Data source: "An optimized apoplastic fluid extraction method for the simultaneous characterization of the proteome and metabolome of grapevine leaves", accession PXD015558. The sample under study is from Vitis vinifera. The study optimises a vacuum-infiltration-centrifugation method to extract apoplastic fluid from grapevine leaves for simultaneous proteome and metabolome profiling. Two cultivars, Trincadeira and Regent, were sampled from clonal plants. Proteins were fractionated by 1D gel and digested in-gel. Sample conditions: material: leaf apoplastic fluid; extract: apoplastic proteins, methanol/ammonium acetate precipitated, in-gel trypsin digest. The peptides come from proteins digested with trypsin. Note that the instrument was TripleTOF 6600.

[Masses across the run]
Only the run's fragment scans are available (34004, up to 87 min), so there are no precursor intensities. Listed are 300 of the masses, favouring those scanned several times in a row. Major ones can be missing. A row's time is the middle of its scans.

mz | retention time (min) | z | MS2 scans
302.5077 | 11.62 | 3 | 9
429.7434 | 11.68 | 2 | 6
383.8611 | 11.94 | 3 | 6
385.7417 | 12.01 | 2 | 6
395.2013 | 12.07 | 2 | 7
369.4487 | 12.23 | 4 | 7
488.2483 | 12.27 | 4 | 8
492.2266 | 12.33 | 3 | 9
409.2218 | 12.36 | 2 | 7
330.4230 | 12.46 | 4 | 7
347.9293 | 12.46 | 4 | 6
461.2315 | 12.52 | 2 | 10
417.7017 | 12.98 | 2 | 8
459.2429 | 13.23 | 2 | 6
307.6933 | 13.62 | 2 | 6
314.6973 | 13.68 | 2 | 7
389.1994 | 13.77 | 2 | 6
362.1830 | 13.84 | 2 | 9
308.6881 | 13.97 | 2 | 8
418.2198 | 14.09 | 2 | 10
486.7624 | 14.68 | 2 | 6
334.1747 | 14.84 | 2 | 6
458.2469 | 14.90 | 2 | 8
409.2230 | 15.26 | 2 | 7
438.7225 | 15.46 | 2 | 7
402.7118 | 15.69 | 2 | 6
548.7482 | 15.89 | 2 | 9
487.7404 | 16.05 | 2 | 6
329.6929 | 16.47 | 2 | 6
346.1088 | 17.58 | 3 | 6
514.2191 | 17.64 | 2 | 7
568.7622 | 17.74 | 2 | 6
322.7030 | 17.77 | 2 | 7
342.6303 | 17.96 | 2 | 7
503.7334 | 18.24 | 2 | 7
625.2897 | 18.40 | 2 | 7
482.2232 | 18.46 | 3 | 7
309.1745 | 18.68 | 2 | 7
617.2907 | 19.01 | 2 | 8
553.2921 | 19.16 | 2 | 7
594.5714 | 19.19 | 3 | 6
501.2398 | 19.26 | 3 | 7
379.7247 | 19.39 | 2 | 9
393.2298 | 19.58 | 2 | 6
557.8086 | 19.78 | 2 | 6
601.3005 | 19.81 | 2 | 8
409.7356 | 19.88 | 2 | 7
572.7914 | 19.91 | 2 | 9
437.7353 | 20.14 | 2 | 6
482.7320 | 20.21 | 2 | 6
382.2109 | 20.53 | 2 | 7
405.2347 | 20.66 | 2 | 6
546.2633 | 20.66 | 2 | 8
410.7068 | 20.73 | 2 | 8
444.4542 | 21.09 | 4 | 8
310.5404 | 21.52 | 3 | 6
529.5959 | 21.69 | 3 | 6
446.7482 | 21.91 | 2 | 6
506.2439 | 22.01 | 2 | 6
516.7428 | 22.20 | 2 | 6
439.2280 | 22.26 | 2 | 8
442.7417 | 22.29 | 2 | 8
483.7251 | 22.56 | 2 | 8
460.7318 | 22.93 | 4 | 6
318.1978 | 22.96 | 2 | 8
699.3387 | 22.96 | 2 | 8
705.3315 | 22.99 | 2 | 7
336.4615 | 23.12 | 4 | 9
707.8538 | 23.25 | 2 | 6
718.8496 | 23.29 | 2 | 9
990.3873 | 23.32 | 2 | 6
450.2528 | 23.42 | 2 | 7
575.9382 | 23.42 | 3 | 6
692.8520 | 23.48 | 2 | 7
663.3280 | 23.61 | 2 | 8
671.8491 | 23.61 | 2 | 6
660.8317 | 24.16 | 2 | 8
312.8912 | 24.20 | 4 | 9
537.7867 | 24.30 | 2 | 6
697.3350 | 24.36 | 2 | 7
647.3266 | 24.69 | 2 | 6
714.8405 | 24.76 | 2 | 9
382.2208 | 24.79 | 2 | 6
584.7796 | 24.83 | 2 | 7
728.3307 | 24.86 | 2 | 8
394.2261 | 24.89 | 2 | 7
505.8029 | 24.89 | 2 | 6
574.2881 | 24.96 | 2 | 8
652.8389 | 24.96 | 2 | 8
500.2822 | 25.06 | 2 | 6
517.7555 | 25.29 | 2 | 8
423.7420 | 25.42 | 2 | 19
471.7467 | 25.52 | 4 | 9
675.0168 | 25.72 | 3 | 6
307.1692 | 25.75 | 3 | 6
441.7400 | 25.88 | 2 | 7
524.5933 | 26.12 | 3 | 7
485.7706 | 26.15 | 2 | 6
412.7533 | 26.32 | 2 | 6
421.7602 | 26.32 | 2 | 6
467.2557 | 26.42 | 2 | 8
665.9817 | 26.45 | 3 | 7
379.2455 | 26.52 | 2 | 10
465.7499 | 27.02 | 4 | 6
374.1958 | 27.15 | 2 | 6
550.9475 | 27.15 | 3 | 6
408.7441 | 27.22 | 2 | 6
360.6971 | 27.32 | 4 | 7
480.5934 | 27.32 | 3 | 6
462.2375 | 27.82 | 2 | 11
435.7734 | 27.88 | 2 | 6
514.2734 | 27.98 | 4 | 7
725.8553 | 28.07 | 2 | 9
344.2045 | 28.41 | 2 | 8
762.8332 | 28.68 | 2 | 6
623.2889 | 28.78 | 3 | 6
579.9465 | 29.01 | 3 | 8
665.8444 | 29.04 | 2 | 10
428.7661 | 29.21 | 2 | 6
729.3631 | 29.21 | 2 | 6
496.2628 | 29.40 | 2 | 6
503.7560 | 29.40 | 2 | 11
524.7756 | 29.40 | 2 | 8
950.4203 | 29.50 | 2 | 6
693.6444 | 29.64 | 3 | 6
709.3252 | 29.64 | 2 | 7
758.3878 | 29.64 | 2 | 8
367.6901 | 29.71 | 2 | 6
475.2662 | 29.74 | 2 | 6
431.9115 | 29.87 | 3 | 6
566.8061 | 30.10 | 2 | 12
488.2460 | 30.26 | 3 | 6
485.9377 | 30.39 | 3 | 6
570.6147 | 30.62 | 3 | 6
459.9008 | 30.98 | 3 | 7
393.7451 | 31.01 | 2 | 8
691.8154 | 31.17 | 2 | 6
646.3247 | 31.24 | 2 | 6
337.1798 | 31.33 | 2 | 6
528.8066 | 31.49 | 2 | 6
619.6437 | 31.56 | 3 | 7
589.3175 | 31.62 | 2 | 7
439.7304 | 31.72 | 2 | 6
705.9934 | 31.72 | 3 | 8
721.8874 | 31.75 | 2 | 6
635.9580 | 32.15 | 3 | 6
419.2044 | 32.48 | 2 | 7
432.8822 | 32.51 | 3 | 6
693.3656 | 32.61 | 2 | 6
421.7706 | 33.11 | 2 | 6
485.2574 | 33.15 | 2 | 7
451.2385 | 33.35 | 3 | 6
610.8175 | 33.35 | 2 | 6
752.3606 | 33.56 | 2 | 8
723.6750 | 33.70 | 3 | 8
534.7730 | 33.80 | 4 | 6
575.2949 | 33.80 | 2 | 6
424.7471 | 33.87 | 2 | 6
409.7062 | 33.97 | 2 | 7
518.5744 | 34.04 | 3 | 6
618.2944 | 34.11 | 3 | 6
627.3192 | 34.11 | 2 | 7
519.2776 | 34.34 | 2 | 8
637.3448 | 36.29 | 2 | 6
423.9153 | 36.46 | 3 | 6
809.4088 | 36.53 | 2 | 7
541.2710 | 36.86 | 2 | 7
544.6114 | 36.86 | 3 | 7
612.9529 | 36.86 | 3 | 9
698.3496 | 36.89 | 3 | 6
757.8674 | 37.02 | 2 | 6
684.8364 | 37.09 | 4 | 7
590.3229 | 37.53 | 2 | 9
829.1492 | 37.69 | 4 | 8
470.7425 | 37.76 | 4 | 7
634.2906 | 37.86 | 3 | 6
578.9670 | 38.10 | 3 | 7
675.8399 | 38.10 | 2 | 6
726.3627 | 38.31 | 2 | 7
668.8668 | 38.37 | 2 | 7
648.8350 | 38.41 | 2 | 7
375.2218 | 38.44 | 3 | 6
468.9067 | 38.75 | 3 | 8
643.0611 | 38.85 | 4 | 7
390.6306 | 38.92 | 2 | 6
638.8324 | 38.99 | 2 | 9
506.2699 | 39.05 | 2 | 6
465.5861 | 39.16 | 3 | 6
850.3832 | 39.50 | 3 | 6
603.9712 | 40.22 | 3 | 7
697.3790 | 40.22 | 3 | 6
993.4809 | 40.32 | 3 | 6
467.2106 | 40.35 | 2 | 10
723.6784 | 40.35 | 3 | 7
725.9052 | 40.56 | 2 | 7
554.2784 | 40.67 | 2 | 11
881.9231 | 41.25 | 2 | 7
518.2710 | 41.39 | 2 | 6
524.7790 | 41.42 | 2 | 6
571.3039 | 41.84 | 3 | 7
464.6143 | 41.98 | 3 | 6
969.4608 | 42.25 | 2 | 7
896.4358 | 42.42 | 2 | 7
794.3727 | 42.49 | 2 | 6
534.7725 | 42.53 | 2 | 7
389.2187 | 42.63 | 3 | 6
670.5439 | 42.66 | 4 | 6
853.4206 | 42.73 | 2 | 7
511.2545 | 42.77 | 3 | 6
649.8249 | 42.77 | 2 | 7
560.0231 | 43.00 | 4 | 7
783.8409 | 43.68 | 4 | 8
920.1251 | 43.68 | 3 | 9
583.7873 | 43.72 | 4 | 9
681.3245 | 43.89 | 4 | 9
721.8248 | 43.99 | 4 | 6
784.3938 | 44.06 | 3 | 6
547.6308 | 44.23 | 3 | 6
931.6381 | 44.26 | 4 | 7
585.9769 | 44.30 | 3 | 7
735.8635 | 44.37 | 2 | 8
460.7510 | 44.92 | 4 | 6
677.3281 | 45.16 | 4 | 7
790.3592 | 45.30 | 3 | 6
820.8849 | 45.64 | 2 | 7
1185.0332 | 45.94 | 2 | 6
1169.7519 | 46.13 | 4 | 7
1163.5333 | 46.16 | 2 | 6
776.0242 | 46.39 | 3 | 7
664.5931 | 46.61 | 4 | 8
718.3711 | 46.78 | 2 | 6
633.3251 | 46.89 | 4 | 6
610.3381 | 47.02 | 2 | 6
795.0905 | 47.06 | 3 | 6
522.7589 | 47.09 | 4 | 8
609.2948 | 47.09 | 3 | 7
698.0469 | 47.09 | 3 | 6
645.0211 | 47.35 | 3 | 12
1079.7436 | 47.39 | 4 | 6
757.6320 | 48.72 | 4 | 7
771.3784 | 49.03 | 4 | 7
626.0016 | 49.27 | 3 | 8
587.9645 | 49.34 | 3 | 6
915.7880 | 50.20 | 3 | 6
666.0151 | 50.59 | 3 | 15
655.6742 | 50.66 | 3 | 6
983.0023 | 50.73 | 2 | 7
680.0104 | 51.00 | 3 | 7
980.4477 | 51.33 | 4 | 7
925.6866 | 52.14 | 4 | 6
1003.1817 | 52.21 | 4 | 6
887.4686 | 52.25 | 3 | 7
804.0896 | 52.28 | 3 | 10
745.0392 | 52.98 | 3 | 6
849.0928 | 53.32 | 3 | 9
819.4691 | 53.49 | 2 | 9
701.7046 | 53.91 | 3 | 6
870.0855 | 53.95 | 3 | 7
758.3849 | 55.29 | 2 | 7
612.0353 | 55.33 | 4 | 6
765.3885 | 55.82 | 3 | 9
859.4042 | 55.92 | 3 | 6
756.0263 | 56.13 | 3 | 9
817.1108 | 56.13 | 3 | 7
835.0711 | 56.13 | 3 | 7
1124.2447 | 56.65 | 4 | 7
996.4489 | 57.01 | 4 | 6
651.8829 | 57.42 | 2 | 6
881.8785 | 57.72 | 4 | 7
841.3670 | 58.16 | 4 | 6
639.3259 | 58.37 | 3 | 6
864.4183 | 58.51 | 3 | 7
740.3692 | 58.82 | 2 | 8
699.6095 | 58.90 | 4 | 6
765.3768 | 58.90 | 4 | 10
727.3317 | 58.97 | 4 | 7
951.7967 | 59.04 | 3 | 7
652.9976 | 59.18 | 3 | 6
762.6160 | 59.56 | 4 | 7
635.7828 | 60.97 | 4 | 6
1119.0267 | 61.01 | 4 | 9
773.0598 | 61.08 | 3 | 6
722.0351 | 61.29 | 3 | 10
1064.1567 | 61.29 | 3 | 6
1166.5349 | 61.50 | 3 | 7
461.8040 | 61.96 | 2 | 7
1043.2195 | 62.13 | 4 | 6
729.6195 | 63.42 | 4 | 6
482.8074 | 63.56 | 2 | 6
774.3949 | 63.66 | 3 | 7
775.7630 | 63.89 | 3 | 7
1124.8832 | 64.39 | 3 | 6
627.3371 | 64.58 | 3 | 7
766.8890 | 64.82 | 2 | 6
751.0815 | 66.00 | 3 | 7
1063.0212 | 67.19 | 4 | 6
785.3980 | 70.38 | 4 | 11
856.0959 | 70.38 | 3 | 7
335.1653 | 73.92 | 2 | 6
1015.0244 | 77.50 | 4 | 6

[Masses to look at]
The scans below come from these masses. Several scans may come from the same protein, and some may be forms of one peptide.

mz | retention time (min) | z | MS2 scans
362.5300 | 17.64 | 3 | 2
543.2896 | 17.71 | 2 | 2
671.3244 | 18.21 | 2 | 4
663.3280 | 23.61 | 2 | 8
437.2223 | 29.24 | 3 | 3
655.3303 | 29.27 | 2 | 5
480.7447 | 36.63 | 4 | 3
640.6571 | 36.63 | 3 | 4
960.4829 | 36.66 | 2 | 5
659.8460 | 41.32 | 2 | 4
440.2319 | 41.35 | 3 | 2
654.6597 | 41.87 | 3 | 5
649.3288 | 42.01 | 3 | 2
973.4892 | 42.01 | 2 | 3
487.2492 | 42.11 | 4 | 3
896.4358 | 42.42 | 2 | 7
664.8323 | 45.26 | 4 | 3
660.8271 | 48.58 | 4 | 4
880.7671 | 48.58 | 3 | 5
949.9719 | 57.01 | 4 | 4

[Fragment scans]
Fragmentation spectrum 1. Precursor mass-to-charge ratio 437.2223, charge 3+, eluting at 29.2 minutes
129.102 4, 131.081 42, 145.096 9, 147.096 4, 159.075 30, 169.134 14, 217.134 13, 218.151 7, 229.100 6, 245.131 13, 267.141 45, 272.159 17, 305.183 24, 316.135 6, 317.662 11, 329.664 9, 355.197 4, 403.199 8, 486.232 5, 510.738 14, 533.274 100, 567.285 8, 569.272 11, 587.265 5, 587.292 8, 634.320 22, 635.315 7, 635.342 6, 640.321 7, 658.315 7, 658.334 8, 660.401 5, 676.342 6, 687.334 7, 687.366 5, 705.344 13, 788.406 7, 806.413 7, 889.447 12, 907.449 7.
Peak labels:
y_2 +AK 218.151
y_3 +S 305.183
y_5 +PM 533.274
y_5 2+ 267.141
y_6 +T 634.320
y_6 2+ 317.662
y_7 +A 705.344
y_8 +T 806.413
y_9 +T 907.449
b_2 +SA 159.075
b_3 +L 272.159
b_4 +M 403.199
b_7 +TTA 676.342
y_1-H2O 129.102
y_7-H2O 687.334
y_8-H2O 788.406
y_9-H2O 889.447
y_10-H2O 2+ 510.738
y_11-H2O 2+ 567.285
b_5-H2O 486.232
b_6-H2O 587.292
b_7-H2O 658.315
a_2 131.081
int. LM-CO 217.134
int. PM 229.100
int. LM 245.131
int. PMS 316.135
y_6 iso1 635.315
Proposed peptide: SALMTTATPMSAK
Match confidence: 0.99

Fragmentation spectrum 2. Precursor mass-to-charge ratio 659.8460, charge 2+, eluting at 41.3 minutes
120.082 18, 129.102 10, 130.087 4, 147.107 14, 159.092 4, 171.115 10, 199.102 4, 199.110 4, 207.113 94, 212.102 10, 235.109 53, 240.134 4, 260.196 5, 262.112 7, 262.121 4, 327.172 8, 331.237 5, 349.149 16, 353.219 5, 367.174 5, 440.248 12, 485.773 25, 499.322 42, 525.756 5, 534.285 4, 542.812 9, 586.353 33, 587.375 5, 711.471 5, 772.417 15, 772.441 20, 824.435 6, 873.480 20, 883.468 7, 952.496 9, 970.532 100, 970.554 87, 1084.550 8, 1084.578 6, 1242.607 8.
Peak labels:
y_2 +IK 260.196
y_3 +A 331.237
y_5 +PA 499.322
y_6 +S 586.353
y_7 +W 772.441
y_8 +T 873.480
y_9 +P 970.532
y_9 2+ 485.773
y_10 +N 1084.578
b_2 +SF 235.109
b_3 +N 349.149
y_1-H2O 129.102
y_1-NH3 130.087
y_10-NH3 2+ 534.285
a_2 207.113
int. PT-CO 171.115
int. PT 199.110
int. NP 212.102
int. PAA 240.134
int. FN 262.121
int. PAAI 353.219
immonium F 120.082
immonium W 159.092
Proposed peptide: SFNPTWSPAAIK
Match confidence: 0.99

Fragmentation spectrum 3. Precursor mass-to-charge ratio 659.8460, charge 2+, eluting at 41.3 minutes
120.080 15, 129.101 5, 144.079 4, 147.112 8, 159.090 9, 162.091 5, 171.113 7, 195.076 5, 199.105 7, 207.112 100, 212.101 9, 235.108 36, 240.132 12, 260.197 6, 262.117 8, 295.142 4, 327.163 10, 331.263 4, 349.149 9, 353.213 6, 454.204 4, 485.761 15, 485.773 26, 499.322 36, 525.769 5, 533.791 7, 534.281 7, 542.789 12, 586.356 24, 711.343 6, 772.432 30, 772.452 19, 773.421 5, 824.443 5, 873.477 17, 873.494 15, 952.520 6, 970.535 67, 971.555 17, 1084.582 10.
Same precursor as scan 2 and at about the same time. The peaks in common include scan 2's y_2, y_5, y_6, y_7, y_8, y_9, y_9 2+ and y_10.
Peak labels:
y_1 +K 147.112
y_2 +I 260.197
y_5 +PAA 499.322
y_6 +S 586.356
y_7 +W 772.432
y_8 +T 873.477
y_9 +P 970.535
y_9 2+ 485.773
y_10 +N 1084.582
y_10 2+ 542.789
b_2 +SF 235.108
b_3 +N 349.149
y_1-H2O 129.101
y_9-H2O 952.520
y_10-H2O 2+ 533.791
y_10-NH3 2+ 534.281
a_2 207.112
int. PT-CO 171.113
int. PT 199.105
int. NP 212.101
int. PAA 240.132
int. FN 262.117
int. SPAA 327.163
int. PAAI 353.213
immonium F 120.080
immonium W 159.090
Proposed peptide: SFNPTWSPAAIK
Match confidence: 0.99

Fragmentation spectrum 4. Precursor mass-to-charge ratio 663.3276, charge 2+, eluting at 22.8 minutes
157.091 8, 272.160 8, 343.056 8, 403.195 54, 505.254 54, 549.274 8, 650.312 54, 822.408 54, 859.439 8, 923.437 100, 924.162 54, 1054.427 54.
Compared with scan 1, this peptide measures about 16.00 Da heavier. Recurring here: that scan's b_3 and b_4. Shifted by that mass: scan 1's y_5 to 549.274, y_6 to 650.312, y_8 to 822.408, y_9 to 923.437.
Peak labels:
y_5 549.274
y_6 +T 650.312
y_8 +TA 822.408
y_9 +T 923.437
b_3 +SAL 272.160
b_4 +M 403.195
y_9-CH4SO 859.439
Proposed peptide: SALMTTATPM[+15.9949]SAK
Match confidence: 0.90

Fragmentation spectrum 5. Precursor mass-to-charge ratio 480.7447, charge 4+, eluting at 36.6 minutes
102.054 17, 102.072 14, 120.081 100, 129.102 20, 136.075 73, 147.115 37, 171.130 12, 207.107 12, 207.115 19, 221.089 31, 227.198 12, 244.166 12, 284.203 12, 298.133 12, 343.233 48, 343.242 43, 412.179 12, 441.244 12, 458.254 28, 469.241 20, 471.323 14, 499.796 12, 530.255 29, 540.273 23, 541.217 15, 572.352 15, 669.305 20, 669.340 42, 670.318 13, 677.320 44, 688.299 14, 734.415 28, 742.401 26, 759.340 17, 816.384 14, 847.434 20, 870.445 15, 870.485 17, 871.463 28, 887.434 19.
Peak labels:
y_1 +K 147.115
y_3 +PV 343.233
y_4 +D 458.254
y_7 +GNI 742.401
y_9 +GA 870.485
b_4 469.241
b_5 +A 540.273
b_6 +E 669.305
b_7 +F 816.384
b_8 +A 887.434
y_1-H2O 129.102
y_4-NH3 441.244
int. YG 221.089
int. NPEA 412.179
immonium E 102.054
immonium F 120.081
immonium Y 136.075
b_6 iso1 670.318
Proposed peptide: KNPEAEFAYGAGNIDPVK
Match confidence: 0.99

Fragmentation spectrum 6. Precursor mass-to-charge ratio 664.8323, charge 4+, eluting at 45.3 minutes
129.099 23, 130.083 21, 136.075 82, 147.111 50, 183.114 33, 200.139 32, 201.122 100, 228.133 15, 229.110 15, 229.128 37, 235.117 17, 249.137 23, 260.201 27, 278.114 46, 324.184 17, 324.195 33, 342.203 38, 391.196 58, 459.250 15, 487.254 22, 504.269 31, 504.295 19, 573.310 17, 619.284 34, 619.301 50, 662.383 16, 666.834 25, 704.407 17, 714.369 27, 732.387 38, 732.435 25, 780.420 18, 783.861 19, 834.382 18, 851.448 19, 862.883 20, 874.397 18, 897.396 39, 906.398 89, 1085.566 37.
Peak labels:
y_1 +K 147.111
y_2 +I 260.201
y_8 780.420
y_9 +A 851.448
y_11 +PH 1085.566
y_13 2+ +SC[+57.0215] 666.834
y_15 2+ +SM[+15.9949] 783.861
y_16 2+ +T 834.382
y_17 2+ +G 862.883
y_18 2+ +S 906.398
b_2 +EV 229.110
b_3 +L 342.203
b_5 +YN 619.301
b_6 +I 732.387
y_1-H2O 129.099
y_1-NH3 130.083
y_18-CH4SO 2+ 874.397
y_18-H2O 2+ 897.396
b_3-H2O 324.195
b_4-H2O 487.254
b_6-H2O 714.369
a_2 201.122
int. NI-CO 200.139
int. NI 228.133
int. PH 235.117
int. YN 278.114
int. LYN 391.196
immonium Y 136.075
Proposed peptide: EVLYNIISGTSM[+15.9949]SC[+57.0215]PHASGAAAYIK
Match confidence: 0.90

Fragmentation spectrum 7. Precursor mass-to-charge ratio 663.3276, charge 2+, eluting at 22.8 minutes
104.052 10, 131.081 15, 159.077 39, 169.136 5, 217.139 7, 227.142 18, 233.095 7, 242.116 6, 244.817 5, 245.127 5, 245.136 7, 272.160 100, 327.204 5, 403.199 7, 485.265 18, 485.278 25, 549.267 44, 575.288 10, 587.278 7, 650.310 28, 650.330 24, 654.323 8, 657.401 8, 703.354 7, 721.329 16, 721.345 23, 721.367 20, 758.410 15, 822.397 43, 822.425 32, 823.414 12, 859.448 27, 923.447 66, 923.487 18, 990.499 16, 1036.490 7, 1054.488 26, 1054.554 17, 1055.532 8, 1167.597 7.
Same precursor as scan 4 and at about the same time. Shared peaks include that scan's b_3, b_4, y_5, y_6, y_8 and y_9.
Peak labels:
y_5 549.267
y_6 +T 650.310
y_7 +A 721.345
y_8 +T 822.397
y_9 +T 923.447
y_10 +M 1054.488
b_2 +SA 159.077
b_3 +L 272.160
b_4 +M 403.199
y_5-CH4SO 485.265
y_8-CH4SO 758.410
y_9-CH4SO 859.448
y_10-CH4SO 990.499
y_10-H2O 1036.490
y_11-H2O 2+ 575.288
b_6-H2O 587.278
a_2 131.081
p-H2O 2+ 654.323
int. LM-CO 217.139
int. MT 233.095
int. LM 245.127
immonium M 104.052
y_8 iso1 823.414
Proposed peptide: SALMTTATPM[+15.9949]SAK
Match confidence: 0.99

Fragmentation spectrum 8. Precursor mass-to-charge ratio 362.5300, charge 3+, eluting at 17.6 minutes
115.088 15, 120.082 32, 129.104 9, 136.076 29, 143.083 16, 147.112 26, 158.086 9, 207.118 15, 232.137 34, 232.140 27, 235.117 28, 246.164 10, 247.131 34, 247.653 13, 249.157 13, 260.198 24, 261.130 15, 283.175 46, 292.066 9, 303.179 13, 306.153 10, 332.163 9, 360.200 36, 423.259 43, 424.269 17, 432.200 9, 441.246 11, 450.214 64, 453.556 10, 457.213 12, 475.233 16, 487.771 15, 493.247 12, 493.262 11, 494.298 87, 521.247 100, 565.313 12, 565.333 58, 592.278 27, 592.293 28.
Peak labels:
y_1 +K 147.112
y_2 +I 260.198
y_3 +Y 423.259
y_4 +A 494.298
y_4 2+ 247.653
y_5 +A 565.333
y_5 2+ 283.175
b_2 +PH 235.117
b_3 +A 306.153
b_5 +SG 450.214
b_6 +A 521.247
b_6 2+ 261.130
b_7 +A 592.278
b_8 2+ +A 332.163
y_1-H2O 129.104
b_5-H2O 432.200
a_2 207.118
a_6 493.247
int. AA-CO 115.088
int. AA 143.083
immonium Y 136.076
y_3 iso1 424.269
Proposed peptide: PHASGAAAYIK
Match confidence: 0.99

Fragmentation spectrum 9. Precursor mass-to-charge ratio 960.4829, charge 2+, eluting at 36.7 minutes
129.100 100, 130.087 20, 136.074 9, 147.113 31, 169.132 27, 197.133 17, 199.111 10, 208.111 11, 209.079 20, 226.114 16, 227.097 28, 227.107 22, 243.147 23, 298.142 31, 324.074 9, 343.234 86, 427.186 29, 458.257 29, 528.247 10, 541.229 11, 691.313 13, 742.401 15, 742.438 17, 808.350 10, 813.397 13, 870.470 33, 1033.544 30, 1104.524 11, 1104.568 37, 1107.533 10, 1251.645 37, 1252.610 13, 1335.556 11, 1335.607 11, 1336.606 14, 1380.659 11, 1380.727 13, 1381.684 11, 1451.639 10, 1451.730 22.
Same neutral mass as scan 5, at another charge and at about the same time. Recurring here: scan 5's y_1, y_3, y_4, y_7 and y_9.
Peak labels:
y_1 +K 147.113
y_3 +PV 343.234
y_4 +D 458.257
y_7 +GNI 742.401
y_9 +GA 870.470
y_10 +Y 1033.544
y_11 +A 1104.568
y_12 +F 1251.645
y_13 +E 1380.659
y_14 +A 1451.730
b_2 +KN 243.147
b_10 1107.533
y_1-H2O 129.100
y_1-NH3 130.087
b_2-NH3 226.114
int. PE-CO 199.111
int. PE 227.107
int. PEA 298.142
int. PEAE 427.186
immonium Y 136.074
y_13 iso1 1381.684
Proposed peptide: KNPEAEFAYGAGNIDPVK
Match confidence: 0.99

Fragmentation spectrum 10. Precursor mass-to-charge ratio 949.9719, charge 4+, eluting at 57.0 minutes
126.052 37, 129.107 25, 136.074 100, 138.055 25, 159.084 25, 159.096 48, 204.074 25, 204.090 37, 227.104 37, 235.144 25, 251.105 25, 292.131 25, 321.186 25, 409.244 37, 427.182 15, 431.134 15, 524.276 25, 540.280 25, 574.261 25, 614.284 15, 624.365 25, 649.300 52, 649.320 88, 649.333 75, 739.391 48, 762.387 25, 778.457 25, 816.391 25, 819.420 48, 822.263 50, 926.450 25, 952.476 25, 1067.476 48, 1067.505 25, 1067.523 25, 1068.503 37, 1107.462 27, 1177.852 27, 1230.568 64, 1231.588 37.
Peak labels:
y_3 +YVK 409.244
y_4 +D 524.276
y_8 952.476
y_9 +D 1067.476
y_10 +Y 1230.568
b_5 540.280
b_7 +EF 816.391
int. AYG 292.131
int. PEAE 427.182
int. PEAEF 574.261
int. PVKAID 624.365
immonium Y 136.074
y_10 iso1 1231.588
Proposed peptide: KNPEAEFAYGAGNIDPVKAIDPGLVYDADEIDYVK
Match confidence: 0.60
Next best: none of these, 0.40

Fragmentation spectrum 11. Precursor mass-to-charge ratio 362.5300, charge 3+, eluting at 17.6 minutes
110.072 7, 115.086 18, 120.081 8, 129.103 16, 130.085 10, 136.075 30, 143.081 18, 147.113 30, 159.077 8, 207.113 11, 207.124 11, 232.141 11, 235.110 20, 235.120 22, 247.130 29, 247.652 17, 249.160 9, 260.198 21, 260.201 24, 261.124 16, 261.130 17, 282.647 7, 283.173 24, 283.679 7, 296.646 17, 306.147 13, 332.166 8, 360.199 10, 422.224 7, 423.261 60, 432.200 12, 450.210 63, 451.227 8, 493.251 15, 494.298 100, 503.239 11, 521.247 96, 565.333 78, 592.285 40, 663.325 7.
The same precursor as scan 8 and at about the same time. The peaks in common include that scan's b_8 2+, y_1, y_2, y_3, y_4, y_4 2+, y_5 and y_5 2+.
Peak labels:
y_1 +K 147.113
y_2 +I 260.198
y_3 +Y 423.261
y_4 +A 494.298
y_4 2+ 247.652
y_5 +A 565.333
y_5 2+ 283.173
b_2 +PH 235.120
b_5 +ASG 450.210
b_6 +A 521.247
b_6 2+ 261.130
b_7 +A 592.285
b_7 2+ 296.646
b_8 +A 663.325
b_8 2+ 332.166
y_1-H2O 129.103
y_1-NH3 130.085
b_5-H2O 432.200
b_6-H2O 503.239
a_2 207.124
a_6 493.251
int. AA-CO 115.086
int. AA 143.081
int. AS 159.077
int. AY-CO 207.113
int. AY 235.110
int. AAY 306.147
immonium H 110.072
immonium Y 136.075
y_5 2+ iso1 283.679
Proposed peptide: PHASGAAAYIK
Match confidence: 0.99

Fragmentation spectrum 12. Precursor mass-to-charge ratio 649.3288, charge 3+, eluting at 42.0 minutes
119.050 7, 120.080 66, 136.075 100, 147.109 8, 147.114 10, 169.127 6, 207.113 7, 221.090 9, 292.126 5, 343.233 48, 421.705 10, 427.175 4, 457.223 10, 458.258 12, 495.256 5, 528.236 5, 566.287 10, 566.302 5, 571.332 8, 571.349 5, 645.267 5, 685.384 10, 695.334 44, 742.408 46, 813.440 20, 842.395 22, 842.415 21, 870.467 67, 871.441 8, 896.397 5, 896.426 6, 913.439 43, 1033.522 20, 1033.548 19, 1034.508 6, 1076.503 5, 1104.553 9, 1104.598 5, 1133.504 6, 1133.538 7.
Against scan 9, the neutral mass is about 26.01 Da heavier. The peaks in common include scan 9's y_1, y_3, y_4, y_7, y_9, y_10 and y_11. Moved by the same mass: that scan's b_10 to 1133.538.
Peak labels:
y_1 +K 147.114
y_3 +PV 343.233
y_4 +D 458.258
y_5 +I 571.349
y_6 +N 685.384
y_7 +G 742.408
y_8 +A 813.440
y_9 +G 870.467
y_10 +Y 1033.522
y_11 +A 1104.553
y_17 2+ 896.426
b_4 495.256
b_5 +A 566.287
b_6 +E 695.334
b_7 +F 842.395
b_7 2+ 421.705
b_8 +A 913.439
b_8 2+ 457.223
b_9 +Y 1076.503
b_10 +G 1133.538
int. YG 221.090
int. AYG 292.126
int. PEAE 427.175
immonium F 120.080
immonium Y 136.075
y_10 iso1 1034.508
Proposed peptide: [+26.0157]-KNPEAEFAYGAGNIDPVK
Match confidence: 0.75
Next best: none of these, 0.25

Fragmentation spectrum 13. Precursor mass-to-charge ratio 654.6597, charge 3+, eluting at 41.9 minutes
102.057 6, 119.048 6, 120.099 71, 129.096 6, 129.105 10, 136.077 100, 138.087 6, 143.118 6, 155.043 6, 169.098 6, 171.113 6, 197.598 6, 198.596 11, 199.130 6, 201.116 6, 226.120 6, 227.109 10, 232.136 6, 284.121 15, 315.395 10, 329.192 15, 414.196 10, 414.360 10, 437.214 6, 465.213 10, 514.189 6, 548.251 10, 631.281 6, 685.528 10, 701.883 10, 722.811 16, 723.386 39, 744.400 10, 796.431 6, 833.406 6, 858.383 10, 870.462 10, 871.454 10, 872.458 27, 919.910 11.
Peak labels: -
Proposed peptide: not identified

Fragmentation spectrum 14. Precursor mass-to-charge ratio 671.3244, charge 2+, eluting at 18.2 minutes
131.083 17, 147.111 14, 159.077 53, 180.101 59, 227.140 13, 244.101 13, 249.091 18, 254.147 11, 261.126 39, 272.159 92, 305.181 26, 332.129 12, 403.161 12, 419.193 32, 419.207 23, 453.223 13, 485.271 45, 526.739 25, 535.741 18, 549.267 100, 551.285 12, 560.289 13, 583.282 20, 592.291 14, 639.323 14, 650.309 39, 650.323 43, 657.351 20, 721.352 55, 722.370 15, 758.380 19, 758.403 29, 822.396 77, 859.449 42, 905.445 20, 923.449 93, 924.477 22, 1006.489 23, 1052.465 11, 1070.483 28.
Compared with scan 4, this peptide measures about 15.99 Da heavier. Recurring here: that scan's b_3, y_5, y_6, y_8 and y_9. Shifted by that mass: scan 4's b_4 to 419.193.
Peak labels:
y_1 +K 147.111
y_3 +SA 305.181
y_5 +PM[+15.9949] 549.267
y_6 +T 650.323
y_7 +A 721.352
y_8 +T 822.396
y_9 +T 923.449
y_10 +M[+15.9949] 1070.483
y_10 2+ 535.741
y_11 2+ +L 592.291
b_2 +SA 159.077
b_3 +L 272.159
b_4 +M[+15.9949] 419.193
y_5-CH4SO 485.271
y_7-CH4SO 657.351
y_8-CH4SO 758.403
y_9-CH4SO 859.449
y_9-H2O 905.445
y_9-H2O 2+ 453.223
y_10-CH4SO 1006.489
y_10-H2O 1052.465
y_10-H2O 2+ 526.739
y_11-CH4SO 2+ 560.289
y_11-H2O 2+ 583.282
b_3-H2O 254.147
a_2 131.083
p-CH4SO 2+ 639.323
int. M[+15.9949]T 249.091
int. LM[+15.9949] 261.126
int. PM[+15.9949]S 332.129
int. PM[+15.9949]SA 403.161
Proposed peptide: SALM[+15.9949]TTATPM[+15.9949]SAK
Match confidence: 0.99

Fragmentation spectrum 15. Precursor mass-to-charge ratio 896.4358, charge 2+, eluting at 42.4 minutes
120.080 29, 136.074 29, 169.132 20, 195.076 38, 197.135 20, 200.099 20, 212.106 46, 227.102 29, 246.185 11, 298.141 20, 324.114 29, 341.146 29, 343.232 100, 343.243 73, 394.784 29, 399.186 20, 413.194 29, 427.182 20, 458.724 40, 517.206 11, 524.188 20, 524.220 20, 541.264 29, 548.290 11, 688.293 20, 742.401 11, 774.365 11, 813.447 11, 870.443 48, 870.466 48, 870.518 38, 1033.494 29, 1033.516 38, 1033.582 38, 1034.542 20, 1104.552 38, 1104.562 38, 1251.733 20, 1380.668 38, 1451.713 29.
Against scan 5, the neutral mass is about 128.09 Da lighter. Shared peaks include that scan's y_3, y_7 and y_9. Moved by the same mass: that scan's b_4 to 341.146 (b_3 here), b_7 to 688.293 (b_6 here).
Peak labels:
y_2 +VK 246.185
y_3 +P 343.232
y_7 742.401
y_8 +A 813.447
y_9 +G 870.466
y_10 +Y 1033.516
y_11 +A 1104.562
y_13 +EF 1380.668
y_14 +A 1451.713
b_2 +NP 212.106
b_3 +E 341.146
b_6 +AEF 688.293
b_2-NH3 195.076
b_3-NH3 324.114
b_5-NH3 524.188
int. PE 227.102
int. PEA 298.141
int. PEAE 427.182
immonium F 120.080
immonium Y 136.074
Proposed peptide: NPEAEFAYGAGNIDPVK
Match confidence: 0.99

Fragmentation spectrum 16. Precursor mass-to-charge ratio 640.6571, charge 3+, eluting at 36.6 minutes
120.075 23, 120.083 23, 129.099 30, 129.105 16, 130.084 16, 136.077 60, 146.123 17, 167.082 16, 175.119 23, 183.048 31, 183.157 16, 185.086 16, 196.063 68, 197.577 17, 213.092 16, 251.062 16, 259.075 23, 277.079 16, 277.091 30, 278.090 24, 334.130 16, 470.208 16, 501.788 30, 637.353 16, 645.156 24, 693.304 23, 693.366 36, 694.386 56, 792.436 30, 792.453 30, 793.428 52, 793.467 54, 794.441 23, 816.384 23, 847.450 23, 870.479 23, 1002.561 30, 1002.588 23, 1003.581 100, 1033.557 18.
Peak labels:
y_9 870.479
y_10 +Y 1033.557
b_7 816.384
y_1-H2O 129.105
y_1-NH3 130.084
immonium F 120.083
immonium Y 136.077
Proposed peptide: KNPEAEFAYGAGNIDPVK
Match confidence: 0.60
Next best: none of these, 0.40

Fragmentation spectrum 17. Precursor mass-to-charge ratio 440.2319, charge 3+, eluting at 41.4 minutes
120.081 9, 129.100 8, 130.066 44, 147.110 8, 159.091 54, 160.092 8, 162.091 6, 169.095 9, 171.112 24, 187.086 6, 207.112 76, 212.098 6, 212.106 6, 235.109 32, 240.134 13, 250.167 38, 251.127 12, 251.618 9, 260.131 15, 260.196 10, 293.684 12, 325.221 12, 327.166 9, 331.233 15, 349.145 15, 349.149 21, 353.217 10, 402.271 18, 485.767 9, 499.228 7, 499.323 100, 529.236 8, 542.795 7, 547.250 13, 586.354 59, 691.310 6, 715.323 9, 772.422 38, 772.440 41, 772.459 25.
The same neutral mass as scan 2, in a different charge state and at about the same time. Recurring here: scan 2's b_2, b_3, y_2, y_3, y_5, y_6, y_7 and y_9 2+.
Peak labels:
y_1 +K 147.110
y_2 +I 260.196
y_3 +A 331.233
y_4 +A 402.271
y_5 +P 499.323
y_5 2+ 250.167
y_6 +S 586.354
y_6 2+ 293.684
y_7 +W 772.440
y_9 2+ +PT 485.767
y_10 2+ +N 542.795
b_2 +SF 235.109
b_3 +N 349.149
b_5 +PT 547.250
y_1-H2O 129.100
b_5-H2O 529.236
b_6-H2O 715.323
a_2 207.112
int. PA 169.095
int. NP 212.106
int. PAA 240.134
int. SPAA 327.166
int. PAAI 353.217
int. NPTW 499.228
immonium F 120.081
immonium W 159.091
immonium W iso1 160.092
Proposed peptide: SFNPTWSPAAIK
Match confidence: 0.99

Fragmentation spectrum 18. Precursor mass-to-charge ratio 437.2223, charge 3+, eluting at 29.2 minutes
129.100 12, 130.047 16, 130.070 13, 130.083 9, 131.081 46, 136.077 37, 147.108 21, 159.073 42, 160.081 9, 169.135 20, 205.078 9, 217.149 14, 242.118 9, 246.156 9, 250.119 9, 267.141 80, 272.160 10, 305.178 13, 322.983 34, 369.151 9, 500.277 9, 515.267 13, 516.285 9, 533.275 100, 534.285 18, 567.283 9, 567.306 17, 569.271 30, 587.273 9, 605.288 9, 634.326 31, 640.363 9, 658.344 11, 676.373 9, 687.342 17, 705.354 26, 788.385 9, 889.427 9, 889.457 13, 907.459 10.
The same precursor as scan 1 and at about the same time. Recurring here: that scan's b_2, b_3, y_3, y_5, y_5 2+, y_6, y_7 and y_9.
Peak labels:
y_1 +K 147.108
y_3 +SA 305.178
y_5 +PM 533.275
y_5 2+ 267.141
y_6 +T 634.326
y_7 +A 705.354
y_9 +TT 907.459
b_2 +SA 159.073
b_3 +L 272.160
b_6 +MTT 605.288
y_1-H2O 129.100
y_1-NH3 130.083
y_5-H2O 515.267
y_7-H2O 687.342
y_8-H2O 788.385
y_9-H2O 889.457
y_11-H2O 2+ 567.283
b_6-H2O 587.273
b_7-H2O 658.344
a_2 131.081
y_5 iso1 534.285
Proposed peptide: SALMTTATPMSAK
Match confidence: 0.99

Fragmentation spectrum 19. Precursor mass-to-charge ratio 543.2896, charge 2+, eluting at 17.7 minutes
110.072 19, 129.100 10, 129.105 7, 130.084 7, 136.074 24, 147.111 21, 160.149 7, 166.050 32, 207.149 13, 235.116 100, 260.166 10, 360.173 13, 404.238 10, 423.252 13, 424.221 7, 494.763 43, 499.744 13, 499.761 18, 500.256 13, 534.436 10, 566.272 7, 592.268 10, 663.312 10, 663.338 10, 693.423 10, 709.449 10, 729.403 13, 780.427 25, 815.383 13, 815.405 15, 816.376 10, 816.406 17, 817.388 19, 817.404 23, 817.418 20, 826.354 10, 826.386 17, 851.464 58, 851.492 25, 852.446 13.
Same neutral mass as scan 8, in a different charge state and at about the same time. Shared peaks include that scan's b_2, b_7, y_1 and y_3.
Peak labels:
y_1 +K 147.111
y_3 +YI 423.252
y_8 780.427
y_9 +A 851.464
y_10 2+ +H 494.763
b_2 +PH 235.116
b_7 592.268
b_8 +A 663.312
b_9 +Y 826.386
y_1-H2O 129.100
y_1-NH3 130.084
immonium H 110.072
immonium Y 136.074
Proposed peptide: PHASGAAAYIK
Match confidence: 0.99

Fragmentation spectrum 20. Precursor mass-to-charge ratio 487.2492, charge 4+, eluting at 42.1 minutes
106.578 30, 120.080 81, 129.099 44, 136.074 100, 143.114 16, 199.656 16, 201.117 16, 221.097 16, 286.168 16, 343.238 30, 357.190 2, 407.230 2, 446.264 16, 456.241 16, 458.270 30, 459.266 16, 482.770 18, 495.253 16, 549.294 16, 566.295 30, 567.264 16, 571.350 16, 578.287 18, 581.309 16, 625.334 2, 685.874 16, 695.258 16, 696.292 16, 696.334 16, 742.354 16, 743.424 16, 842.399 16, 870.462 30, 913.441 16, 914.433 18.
Peak labels:
y_3 +PVK 343.238
y_4 +D 458.270
y_5 +I 571.350
y_5 2+ 286.168
y_8 2+ +AGN 407.230
y_9 +G 870.462
b_4 495.253
b_5 +A 566.295
b_7 +EF 842.399
b_8 +A 913.441
b_10 2+ +YG 567.264
y_1-H2O 129.099
immonium F 120.080
immonium Y 136.074
y_4 iso1 459.266
b_8 iso1 914.433
Proposed peptide: [+26.0157]-KNPEAEFAYGAGNIDPVK
Match confidence: 0.45
Next best: none of these, 0.55

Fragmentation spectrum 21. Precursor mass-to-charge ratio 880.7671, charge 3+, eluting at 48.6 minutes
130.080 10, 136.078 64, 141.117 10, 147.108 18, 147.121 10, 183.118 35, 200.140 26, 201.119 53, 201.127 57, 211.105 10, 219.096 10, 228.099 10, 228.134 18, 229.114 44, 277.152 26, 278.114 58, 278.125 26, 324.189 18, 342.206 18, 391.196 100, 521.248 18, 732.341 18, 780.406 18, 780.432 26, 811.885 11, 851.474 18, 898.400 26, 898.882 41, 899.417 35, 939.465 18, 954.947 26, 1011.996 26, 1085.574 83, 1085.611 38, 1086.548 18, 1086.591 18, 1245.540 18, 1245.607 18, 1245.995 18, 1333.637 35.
Relative to scan 6, this peptide measures about 16.02 Da lighter. Shared peaks include that scan's b_2, b_3, y_1, y_8 and y_11. Shifted by that mass, divided by the ion's charge: scan 6's y_18 2+ to 898.400.
Peak labels:
y_1 +K 147.108
y_8 780.432
y_9 +A 851.474
y_11 +PH 1085.574
y_12 +C[+57.0215] 1245.607
y_14 2+ +MS 732.341
y_18 2+ 898.400
y_19 2+ +I 954.947
b_2 +EV 229.114
b_3 +L 342.206
b_2-H2O 211.105
b_3-H2O 324.189
a_2 201.127
int. LYN 391.196
int. PHASGA 521.248
immonium Y 136.078
y_11 iso1 1086.591
Proposed peptide: EVLYNIISGTSMSC[+57.0215]PHASGAAAYIK
Match confidence: 0.90

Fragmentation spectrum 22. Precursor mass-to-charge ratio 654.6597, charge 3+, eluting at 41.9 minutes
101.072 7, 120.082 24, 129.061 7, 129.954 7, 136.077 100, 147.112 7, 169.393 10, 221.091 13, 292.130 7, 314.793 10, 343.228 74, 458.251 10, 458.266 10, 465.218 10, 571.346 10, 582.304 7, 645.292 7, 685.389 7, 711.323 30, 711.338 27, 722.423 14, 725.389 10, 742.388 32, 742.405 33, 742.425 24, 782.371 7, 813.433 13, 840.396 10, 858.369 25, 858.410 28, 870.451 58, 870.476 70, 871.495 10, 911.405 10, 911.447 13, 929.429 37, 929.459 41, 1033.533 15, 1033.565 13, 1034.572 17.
Against scan 9, the neutral mass is about 42.01 Da heavier. Recurring here: scan 9's y_1, y_3, y_4, y_7, y_9 and y_10.
Peak labels:
y_1 +K 147.112
y_3 +PV 343.228
y_4 +D 458.266
y_5 +I 571.346
y_6 +N 685.389
y_7 +G 742.405
y_8 +A 813.433
y_9 +G 870.476
y_10 +Y 1033.533
b_5 582.304
b_6 +E 711.323
b_7 +F 858.410
b_8 +A 929.429
b_8 2+ 465.218
y_7-NH3 725.389
y_15-NH3 2+ 782.371
b_7-H2O 840.396
b_8-H2O 911.405
int. YG 221.091
int. AYG 292.130
int. PEAEFA 645.292
immonium F 120.082
immonium Y 136.077
Proposed peptide: [+42.0106]-KNPEAEFAYGAGNIDPVK
Match confidence: 0.75
Next best: none of these, 0.25

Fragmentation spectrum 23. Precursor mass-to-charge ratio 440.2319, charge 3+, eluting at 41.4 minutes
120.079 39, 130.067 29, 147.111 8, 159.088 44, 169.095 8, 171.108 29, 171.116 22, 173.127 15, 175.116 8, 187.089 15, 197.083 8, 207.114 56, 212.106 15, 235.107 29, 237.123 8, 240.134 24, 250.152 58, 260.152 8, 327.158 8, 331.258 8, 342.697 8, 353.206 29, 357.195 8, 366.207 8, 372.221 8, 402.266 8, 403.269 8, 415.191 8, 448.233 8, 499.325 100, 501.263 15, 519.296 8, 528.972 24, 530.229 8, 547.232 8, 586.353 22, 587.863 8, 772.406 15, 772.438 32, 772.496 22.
The same precursor as scan 17 and at about the same time. Shared peaks include scan 17's b_2, y_1, y_4, y_5, y_6 and y_7.
Peak labels:
y_1 +K 147.111
y_4 +AAI 402.266
y_5 +P 499.325
y_6 +S 586.353
y_7 +W 772.438
b_2 +SF 235.107
b_5 +NPT 547.232
b_5-NH3 530.229
a_2 207.114
int. PAA 240.134
immonium F 120.079
immonium W 159.088
Proposed peptide: SFNPTWSPAAIK
Match confidence: 0.99

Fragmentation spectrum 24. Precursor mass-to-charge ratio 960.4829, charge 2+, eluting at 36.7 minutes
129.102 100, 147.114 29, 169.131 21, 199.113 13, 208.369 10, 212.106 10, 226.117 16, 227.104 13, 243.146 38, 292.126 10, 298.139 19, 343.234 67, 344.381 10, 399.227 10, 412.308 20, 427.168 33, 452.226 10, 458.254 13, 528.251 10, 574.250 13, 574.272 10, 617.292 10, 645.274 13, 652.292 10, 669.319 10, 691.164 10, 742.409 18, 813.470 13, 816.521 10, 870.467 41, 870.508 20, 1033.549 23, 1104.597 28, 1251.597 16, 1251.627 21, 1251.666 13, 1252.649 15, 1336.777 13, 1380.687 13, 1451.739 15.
The same precursor as scan 9 and at about the same time. Shared peaks include scan 9's y_3, y_4, y_7, y_9, y_10, y_12, y_13 and y_14.
Peak labels:
y_1 +K 147.114
y_3 +PV 343.234
y_4 +D 458.254
y_7 +GNI 742.409
y_8 +A 813.470
y_9 +G 870.467
y_10 +Y 1033.549
y_11 +A 1104.597
y_12 +F 1251.627
y_13 +E 1380.687
y_14 +A 1451.739
b_2 +KN 243.146
b_6 669.319
y_1-H2O 129.102
b_2-NH3 226.117
b_4-NH3 452.226
b_6-NH3 652.292
int. NP 212.106
int. PE 227.104
int. AYG 292.126
int. PEA 298.139
int. PEAEF 574.250
y_12 iso1 1252.649
Proposed peptide: KNPEAEFAYGAGNIDPVK
Match confidence: 0.99

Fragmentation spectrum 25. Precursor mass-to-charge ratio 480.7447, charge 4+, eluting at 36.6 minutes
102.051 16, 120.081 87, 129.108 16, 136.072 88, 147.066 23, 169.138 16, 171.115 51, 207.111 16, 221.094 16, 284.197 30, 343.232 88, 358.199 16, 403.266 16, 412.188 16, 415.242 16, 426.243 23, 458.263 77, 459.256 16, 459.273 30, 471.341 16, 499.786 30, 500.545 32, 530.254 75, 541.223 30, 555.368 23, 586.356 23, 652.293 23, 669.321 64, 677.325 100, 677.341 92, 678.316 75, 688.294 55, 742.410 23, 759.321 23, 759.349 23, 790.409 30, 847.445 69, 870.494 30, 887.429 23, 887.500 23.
Same precursor as scan 5 and at about the same time. The peaks in common include that scan's b_8, y_3, y_4 and y_7.
Peak labels:
y_3 +PVK 343.232
y_4 +D 458.263
y_7 +GNI 742.410
b_6 669.321
b_8 +FA 887.429
b_6-NH3 652.293
int. NPEA 412.188
immonium F 120.081
y_4 iso1 459.273
Proposed peptide: KNPEAEFAYGAGNIDPVK
Match confidence: 0.90

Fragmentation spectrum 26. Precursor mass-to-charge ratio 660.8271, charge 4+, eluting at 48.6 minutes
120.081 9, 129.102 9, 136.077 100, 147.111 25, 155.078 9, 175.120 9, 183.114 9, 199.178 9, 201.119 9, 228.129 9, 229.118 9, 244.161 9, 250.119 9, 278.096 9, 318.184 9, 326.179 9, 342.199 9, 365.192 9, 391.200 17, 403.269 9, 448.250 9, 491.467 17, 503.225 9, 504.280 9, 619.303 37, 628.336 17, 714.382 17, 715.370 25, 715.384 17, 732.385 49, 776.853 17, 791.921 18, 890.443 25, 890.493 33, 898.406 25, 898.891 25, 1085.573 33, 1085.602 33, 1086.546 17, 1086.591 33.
The same neutral mass as scan 21, in a different charge state and at about the same time. Shared peaks include that scan's b_2, b_3, y_1, y_11 and y_18 2+.
Peak labels:
y_1 +K 147.111
y_11 1085.573
y_18 2+ 898.406
b_2 +EV 229.118
b_3 +L 342.199
b_5 +YN 619.303
b_6 +I 732.385
y_1-H2O 129.102
b_6-H2O 714.382
b_6-NH3 715.370
a_2 201.119
int. NI 228.129
int. LYN 391.200
int. LYNI 504.280
immonium Y 136.077
y_11 iso1 1086.591
Proposed peptide: EVLYNIISGTSMSC[+57.0215]PHASGAAAYIK
Match confidence: 0.90

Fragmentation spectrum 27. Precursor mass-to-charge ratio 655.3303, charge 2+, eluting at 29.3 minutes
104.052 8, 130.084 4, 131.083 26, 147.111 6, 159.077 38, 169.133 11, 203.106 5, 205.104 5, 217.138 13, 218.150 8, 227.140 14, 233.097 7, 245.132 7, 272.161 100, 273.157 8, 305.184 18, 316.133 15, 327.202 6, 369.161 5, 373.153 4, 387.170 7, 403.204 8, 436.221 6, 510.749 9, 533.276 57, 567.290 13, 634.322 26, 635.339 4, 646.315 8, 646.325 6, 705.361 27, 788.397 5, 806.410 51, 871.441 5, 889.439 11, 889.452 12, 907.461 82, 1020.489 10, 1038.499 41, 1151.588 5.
Same neutral mass as scan 1, at another charge and at about the same time. Shared peaks include scan 1's b_4, y_2, y_3, y_5, y_6, y_7, y_8 and y_9.
Peak labels:
y_1 +K 147.111
y_2 +A 218.150
y_3 +S 305.184
y_4 +M 436.221
y_5 +P 533.276
y_6 +T 634.322
y_7 +A 705.361
y_8 +T 806.410
y_9 +T 907.461
y_10 +M 1038.499
y_11 +L 1151.588
b_2 +SA 159.077
b_3 +L 272.161
b_4 +M 403.204
y_1-NH3 130.084
y_8-H2O 788.397
y_9-H2O 889.439
y_10-H2O 1020.489
y_10-H2O 2+ 510.749
y_11-H2O 2+ 567.290
a_2 131.083
p-H2O 2+ 646.325
int. TT 203.106
int. MT-CO 205.104
int. LM-CO 217.138
int. MT 233.097
int. LM 245.132
int. PMS 316.133
int. PMSA 387.170
immonium M 104.052
Proposed peptide: SALMTTATPMSAK
Match confidence: 0.99

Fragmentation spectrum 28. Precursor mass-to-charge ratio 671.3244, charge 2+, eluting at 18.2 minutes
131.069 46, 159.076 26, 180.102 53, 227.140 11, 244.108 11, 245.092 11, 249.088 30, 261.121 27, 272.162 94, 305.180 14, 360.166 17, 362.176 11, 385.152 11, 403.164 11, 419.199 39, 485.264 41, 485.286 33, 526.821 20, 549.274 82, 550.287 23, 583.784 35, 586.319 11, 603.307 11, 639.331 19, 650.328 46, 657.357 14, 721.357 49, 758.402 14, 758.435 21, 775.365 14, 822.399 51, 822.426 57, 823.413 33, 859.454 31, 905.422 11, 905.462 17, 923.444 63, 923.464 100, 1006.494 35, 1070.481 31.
The same precursor as scan 14 and at about the same time. Shared peaks include scan 14's b_4, y_3, y_5, y_6, y_7, y_8, y_9 and y_10.
Peak labels:
y_3 +SAK 305.180
y_5 +PM[+15.9949] 549.274
y_6 +T 650.328
y_7 +A 721.357
y_8 +T 822.399
y_9 +T 923.444
y_10 +M[+15.9949] 1070.481
b_2 +SA 159.076
b_3 +L 272.162
b_4 +M[+15.9949] 419.199
y_5-CH4SO 485.264
y_6-CH4SO 586.319
y_7-CH4SO 657.357
y_8-CH4SO 758.402
y_9-CH4SO 859.454
y_9-H2O 905.422
y_10-CH4SO 1006.494
y_11-NH3 2+ 583.784
b_8-H2O 775.365
p-CH4SO 2+ 639.331
int. PM[+15.9949] 245.092
int. M[+15.9949]T 249.088
int. LM[+15.9949]T 362.176
int. PM[+15.9949]SA 403.164
y_8 iso1 823.413
Proposed peptide: SALM[+15.9949]TTATPM[+15.9949]SAK
Match confidence: 0.99

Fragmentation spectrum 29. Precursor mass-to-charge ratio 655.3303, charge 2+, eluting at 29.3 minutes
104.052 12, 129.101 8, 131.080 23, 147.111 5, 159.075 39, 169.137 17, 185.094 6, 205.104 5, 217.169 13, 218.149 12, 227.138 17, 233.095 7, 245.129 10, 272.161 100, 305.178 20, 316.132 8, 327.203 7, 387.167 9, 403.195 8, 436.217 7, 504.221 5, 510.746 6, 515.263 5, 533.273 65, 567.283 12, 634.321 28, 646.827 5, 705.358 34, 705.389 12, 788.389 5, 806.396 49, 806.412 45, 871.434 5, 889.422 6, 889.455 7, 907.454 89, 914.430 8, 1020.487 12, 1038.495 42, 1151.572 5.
Same precursor as scan 27 and at about the same time. Shared peaks include scan 27's y_4, y_5, y_6, y_7, y_8, y_9, y_10 and y_11.
Peak labels:
y_1 +K 147.111
y_2 +A 218.149
y_3 +S 305.178
y_4 +M 436.217
y_5 +P 533.273
y_6 +T 634.321
y_7 +A 705.358
y_8 +T 806.412
y_9 +T 907.454
y_10 +M 1038.495
y_11 +L 1151.572
b_2 +SA 159.075
b_3 +L 272.161
b_4 +M 403.195
y_1-H2O 129.101
y_5-H2O 515.263
y_8-H2O 788.389
y_9-H2O 889.455
y_10-H2O 1020.487
y_10-H2O 2+ 510.746
y_11-H2O 2+ 567.283
a_2 131.080
p-NH3 2+ 646.827
int. MT-CO 205.104
int. MT 233.095
int. LM 245.129
int. PMS 316.132
int. PMSA 387.167
immonium M 104.052
Proposed peptide: SALMTTATPMSAK
Match confidence: 0.99

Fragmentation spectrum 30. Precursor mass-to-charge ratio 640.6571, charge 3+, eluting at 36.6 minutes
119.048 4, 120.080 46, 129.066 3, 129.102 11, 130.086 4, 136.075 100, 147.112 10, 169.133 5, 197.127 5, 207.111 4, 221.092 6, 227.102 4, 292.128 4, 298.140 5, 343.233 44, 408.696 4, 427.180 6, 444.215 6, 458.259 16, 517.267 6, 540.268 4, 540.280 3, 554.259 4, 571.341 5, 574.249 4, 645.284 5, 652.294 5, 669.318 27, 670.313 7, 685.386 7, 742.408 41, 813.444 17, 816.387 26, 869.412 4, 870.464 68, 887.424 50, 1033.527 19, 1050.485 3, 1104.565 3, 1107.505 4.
The same neutral mass as scan 5, at another charge and at about the same time. Shared peaks include scan 5's b_5, b_6, b_7, b_8, y_1, y_3, y_4 and y_7.
Peak labels:
y_1 +K 147.112
y_3 +PV 343.233
y_4 +D 458.259
y_5 +I 571.341
y_6 +N 685.386
y_7 +G 742.408
y_8 +A 813.444
y_9 +G 870.464
y_10 +Y 1033.527
y_10 2+ 517.267
y_11 +A 1104.565
b_5 540.280
b_6 +E 669.318
b_7 +F 816.387
b_7 2+ 408.696
b_8 +A 887.424
b_8 2+ 444.215
b_9 +Y 1050.485
b_10 +G 1107.505
b_10 2+ 554.259
y_1-H2O 129.102
y_1-NH3 130.086
b_6-NH3 652.294
b_8-H2O 869.412
int. GA 129.066
int. PV-CO 169.133
int. PV 197.127
int. YG 221.092
int. PE 227.102
int. AYG 292.128
int. PEA 298.140
int. PEAE 427.180
int. PEAEF 574.249
int. PEAEFA 645.284
immonium F 120.080
immonium Y 136.075
b_6 iso1 670.313
Proposed peptide: KNPEAEFAYGAGNIDPVK
Match confidence: 0.99

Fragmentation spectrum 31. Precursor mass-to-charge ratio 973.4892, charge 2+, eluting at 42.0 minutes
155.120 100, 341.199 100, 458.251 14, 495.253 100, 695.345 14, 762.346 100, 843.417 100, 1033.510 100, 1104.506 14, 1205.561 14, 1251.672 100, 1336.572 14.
Peak labels:
y_4 458.251
y_10 1033.510
y_12 +FA 1251.672
b_1 +[+26.0157]-K 155.120
b_4 +NPE 495.253
b_6 +AE 695.345
Proposed peptide: [+26.0157]-KNPEAEFAYGAGNIDPVK
Match confidence: 0.40
Next best: none of these, 0.60

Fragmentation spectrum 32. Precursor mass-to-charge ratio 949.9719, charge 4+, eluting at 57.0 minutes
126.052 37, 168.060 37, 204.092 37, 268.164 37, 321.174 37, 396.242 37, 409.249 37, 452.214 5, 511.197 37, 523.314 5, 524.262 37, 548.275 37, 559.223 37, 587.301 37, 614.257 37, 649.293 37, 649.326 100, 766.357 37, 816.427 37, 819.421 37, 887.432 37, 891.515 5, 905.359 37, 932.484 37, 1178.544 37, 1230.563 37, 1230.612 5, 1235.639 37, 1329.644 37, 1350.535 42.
Peak labels:
y_3 +YVK 409.249
y_4 +D 524.262
y_10 1230.563
y_11 +V 1329.644
b_7 816.427
b_8 +A 887.432
b_11 +YGA 1178.544
b_4-NH3 452.214
int. PGL 268.164
Proposed peptide: KNPEAEFAYGAGNIDPVKAIDPGLVYDADEIDYVK
Match confidence: 0.60
Next best: none of these, 0.40

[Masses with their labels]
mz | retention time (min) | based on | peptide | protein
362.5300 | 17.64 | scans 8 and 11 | PHASGAAAYIK | Cucumisin (F6HNS9)
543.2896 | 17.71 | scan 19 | PHASGAAAYIK | Cucumisin (F6HNS9)
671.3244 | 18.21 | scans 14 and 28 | SALM[+15.9949]TTATPM[+15.9949]SAK | Cucumisin (F6HNS9)
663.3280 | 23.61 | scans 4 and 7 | SALMTTATPM[+15.9949]SAK | Cucumisin (F6HNS9)
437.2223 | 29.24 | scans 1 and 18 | SALMTTATPMSAK | Cucumisin (F6HNS9)
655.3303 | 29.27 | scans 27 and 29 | SALMTTATPMSAK | Cucumisin (F6HNS9)
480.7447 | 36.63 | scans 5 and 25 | KNPEAEFAYGAGNIDPVK | Cucumisin (F6HNS9)
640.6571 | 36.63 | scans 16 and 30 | KNPEAEFAYGAGNIDPVK | Cucumisin (F6HNS9)
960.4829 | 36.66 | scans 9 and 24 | KNPEAEFAYGAGNIDPVK | Cucumisin (F6HNS9)
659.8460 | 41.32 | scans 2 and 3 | SFNPTWSPAAIK | Cucumisin (F6HNS9)
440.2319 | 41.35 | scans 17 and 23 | SFNPTWSPAAIK | Cucumisin (F6HNS9)
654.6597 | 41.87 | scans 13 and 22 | [+42.0106]-KNPEAEFAYGAGNIDPVK (uncertain) | Cucumisin (F6HNS9), if the peptide is right
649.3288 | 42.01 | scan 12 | [+26.0157]-KNPEAEFAYGAGNIDPVK (uncertain) | Cucumisin (F6HNS9), if the peptide is right
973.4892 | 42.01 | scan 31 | [+26.0157]-KNPEAEFAYGAGNIDPVK (only a guess) | Cucumisin (F6HNS9), if the peptide is right
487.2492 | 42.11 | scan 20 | [+26.0157]-KNPEAEFAYGAGNIDPVK (only a guess) | Cucumisin (F6HNS9), if the peptide is right
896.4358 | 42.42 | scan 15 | NPEAEFAYGAGNIDPVK | Cucumisin (F6HNS9)
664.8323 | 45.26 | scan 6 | EVLYNIISGTSM[+15.9949]SC[+57.0215]PHASGAAAYIK | Cucumisin (F6HNS9)
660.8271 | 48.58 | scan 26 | EVLYNIISGTSMSC[+57.0215]PHASGAAAYIK | Cucumisin (F6HNS9)
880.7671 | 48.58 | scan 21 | EVLYNIISGTSMSC[+57.0215]PHASGAAAYIK | Cucumisin (F6HNS9)
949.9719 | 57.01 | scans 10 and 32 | KNPEAEFAYGAGNIDPVKAIDPGLVYDADEIDYVK (uncertain) | Cucumisin (F6HNS9), if the peptide is right

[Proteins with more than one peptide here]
- Scans 1, 2, 3, 4, 5, 6, 7, 8, 9, 11, 14, 15, 17, 18, 19, 21, 23, 24, 25, 26, 27, 28, 29 and 30: 6 peptides of Cucumisin (VIT_13s0019g02490, F6HNS9). These scans cover residues 522-589 of its 1485 residues. Scans 10, 12, 16, 20, 22, 31 and 32 may belong here too.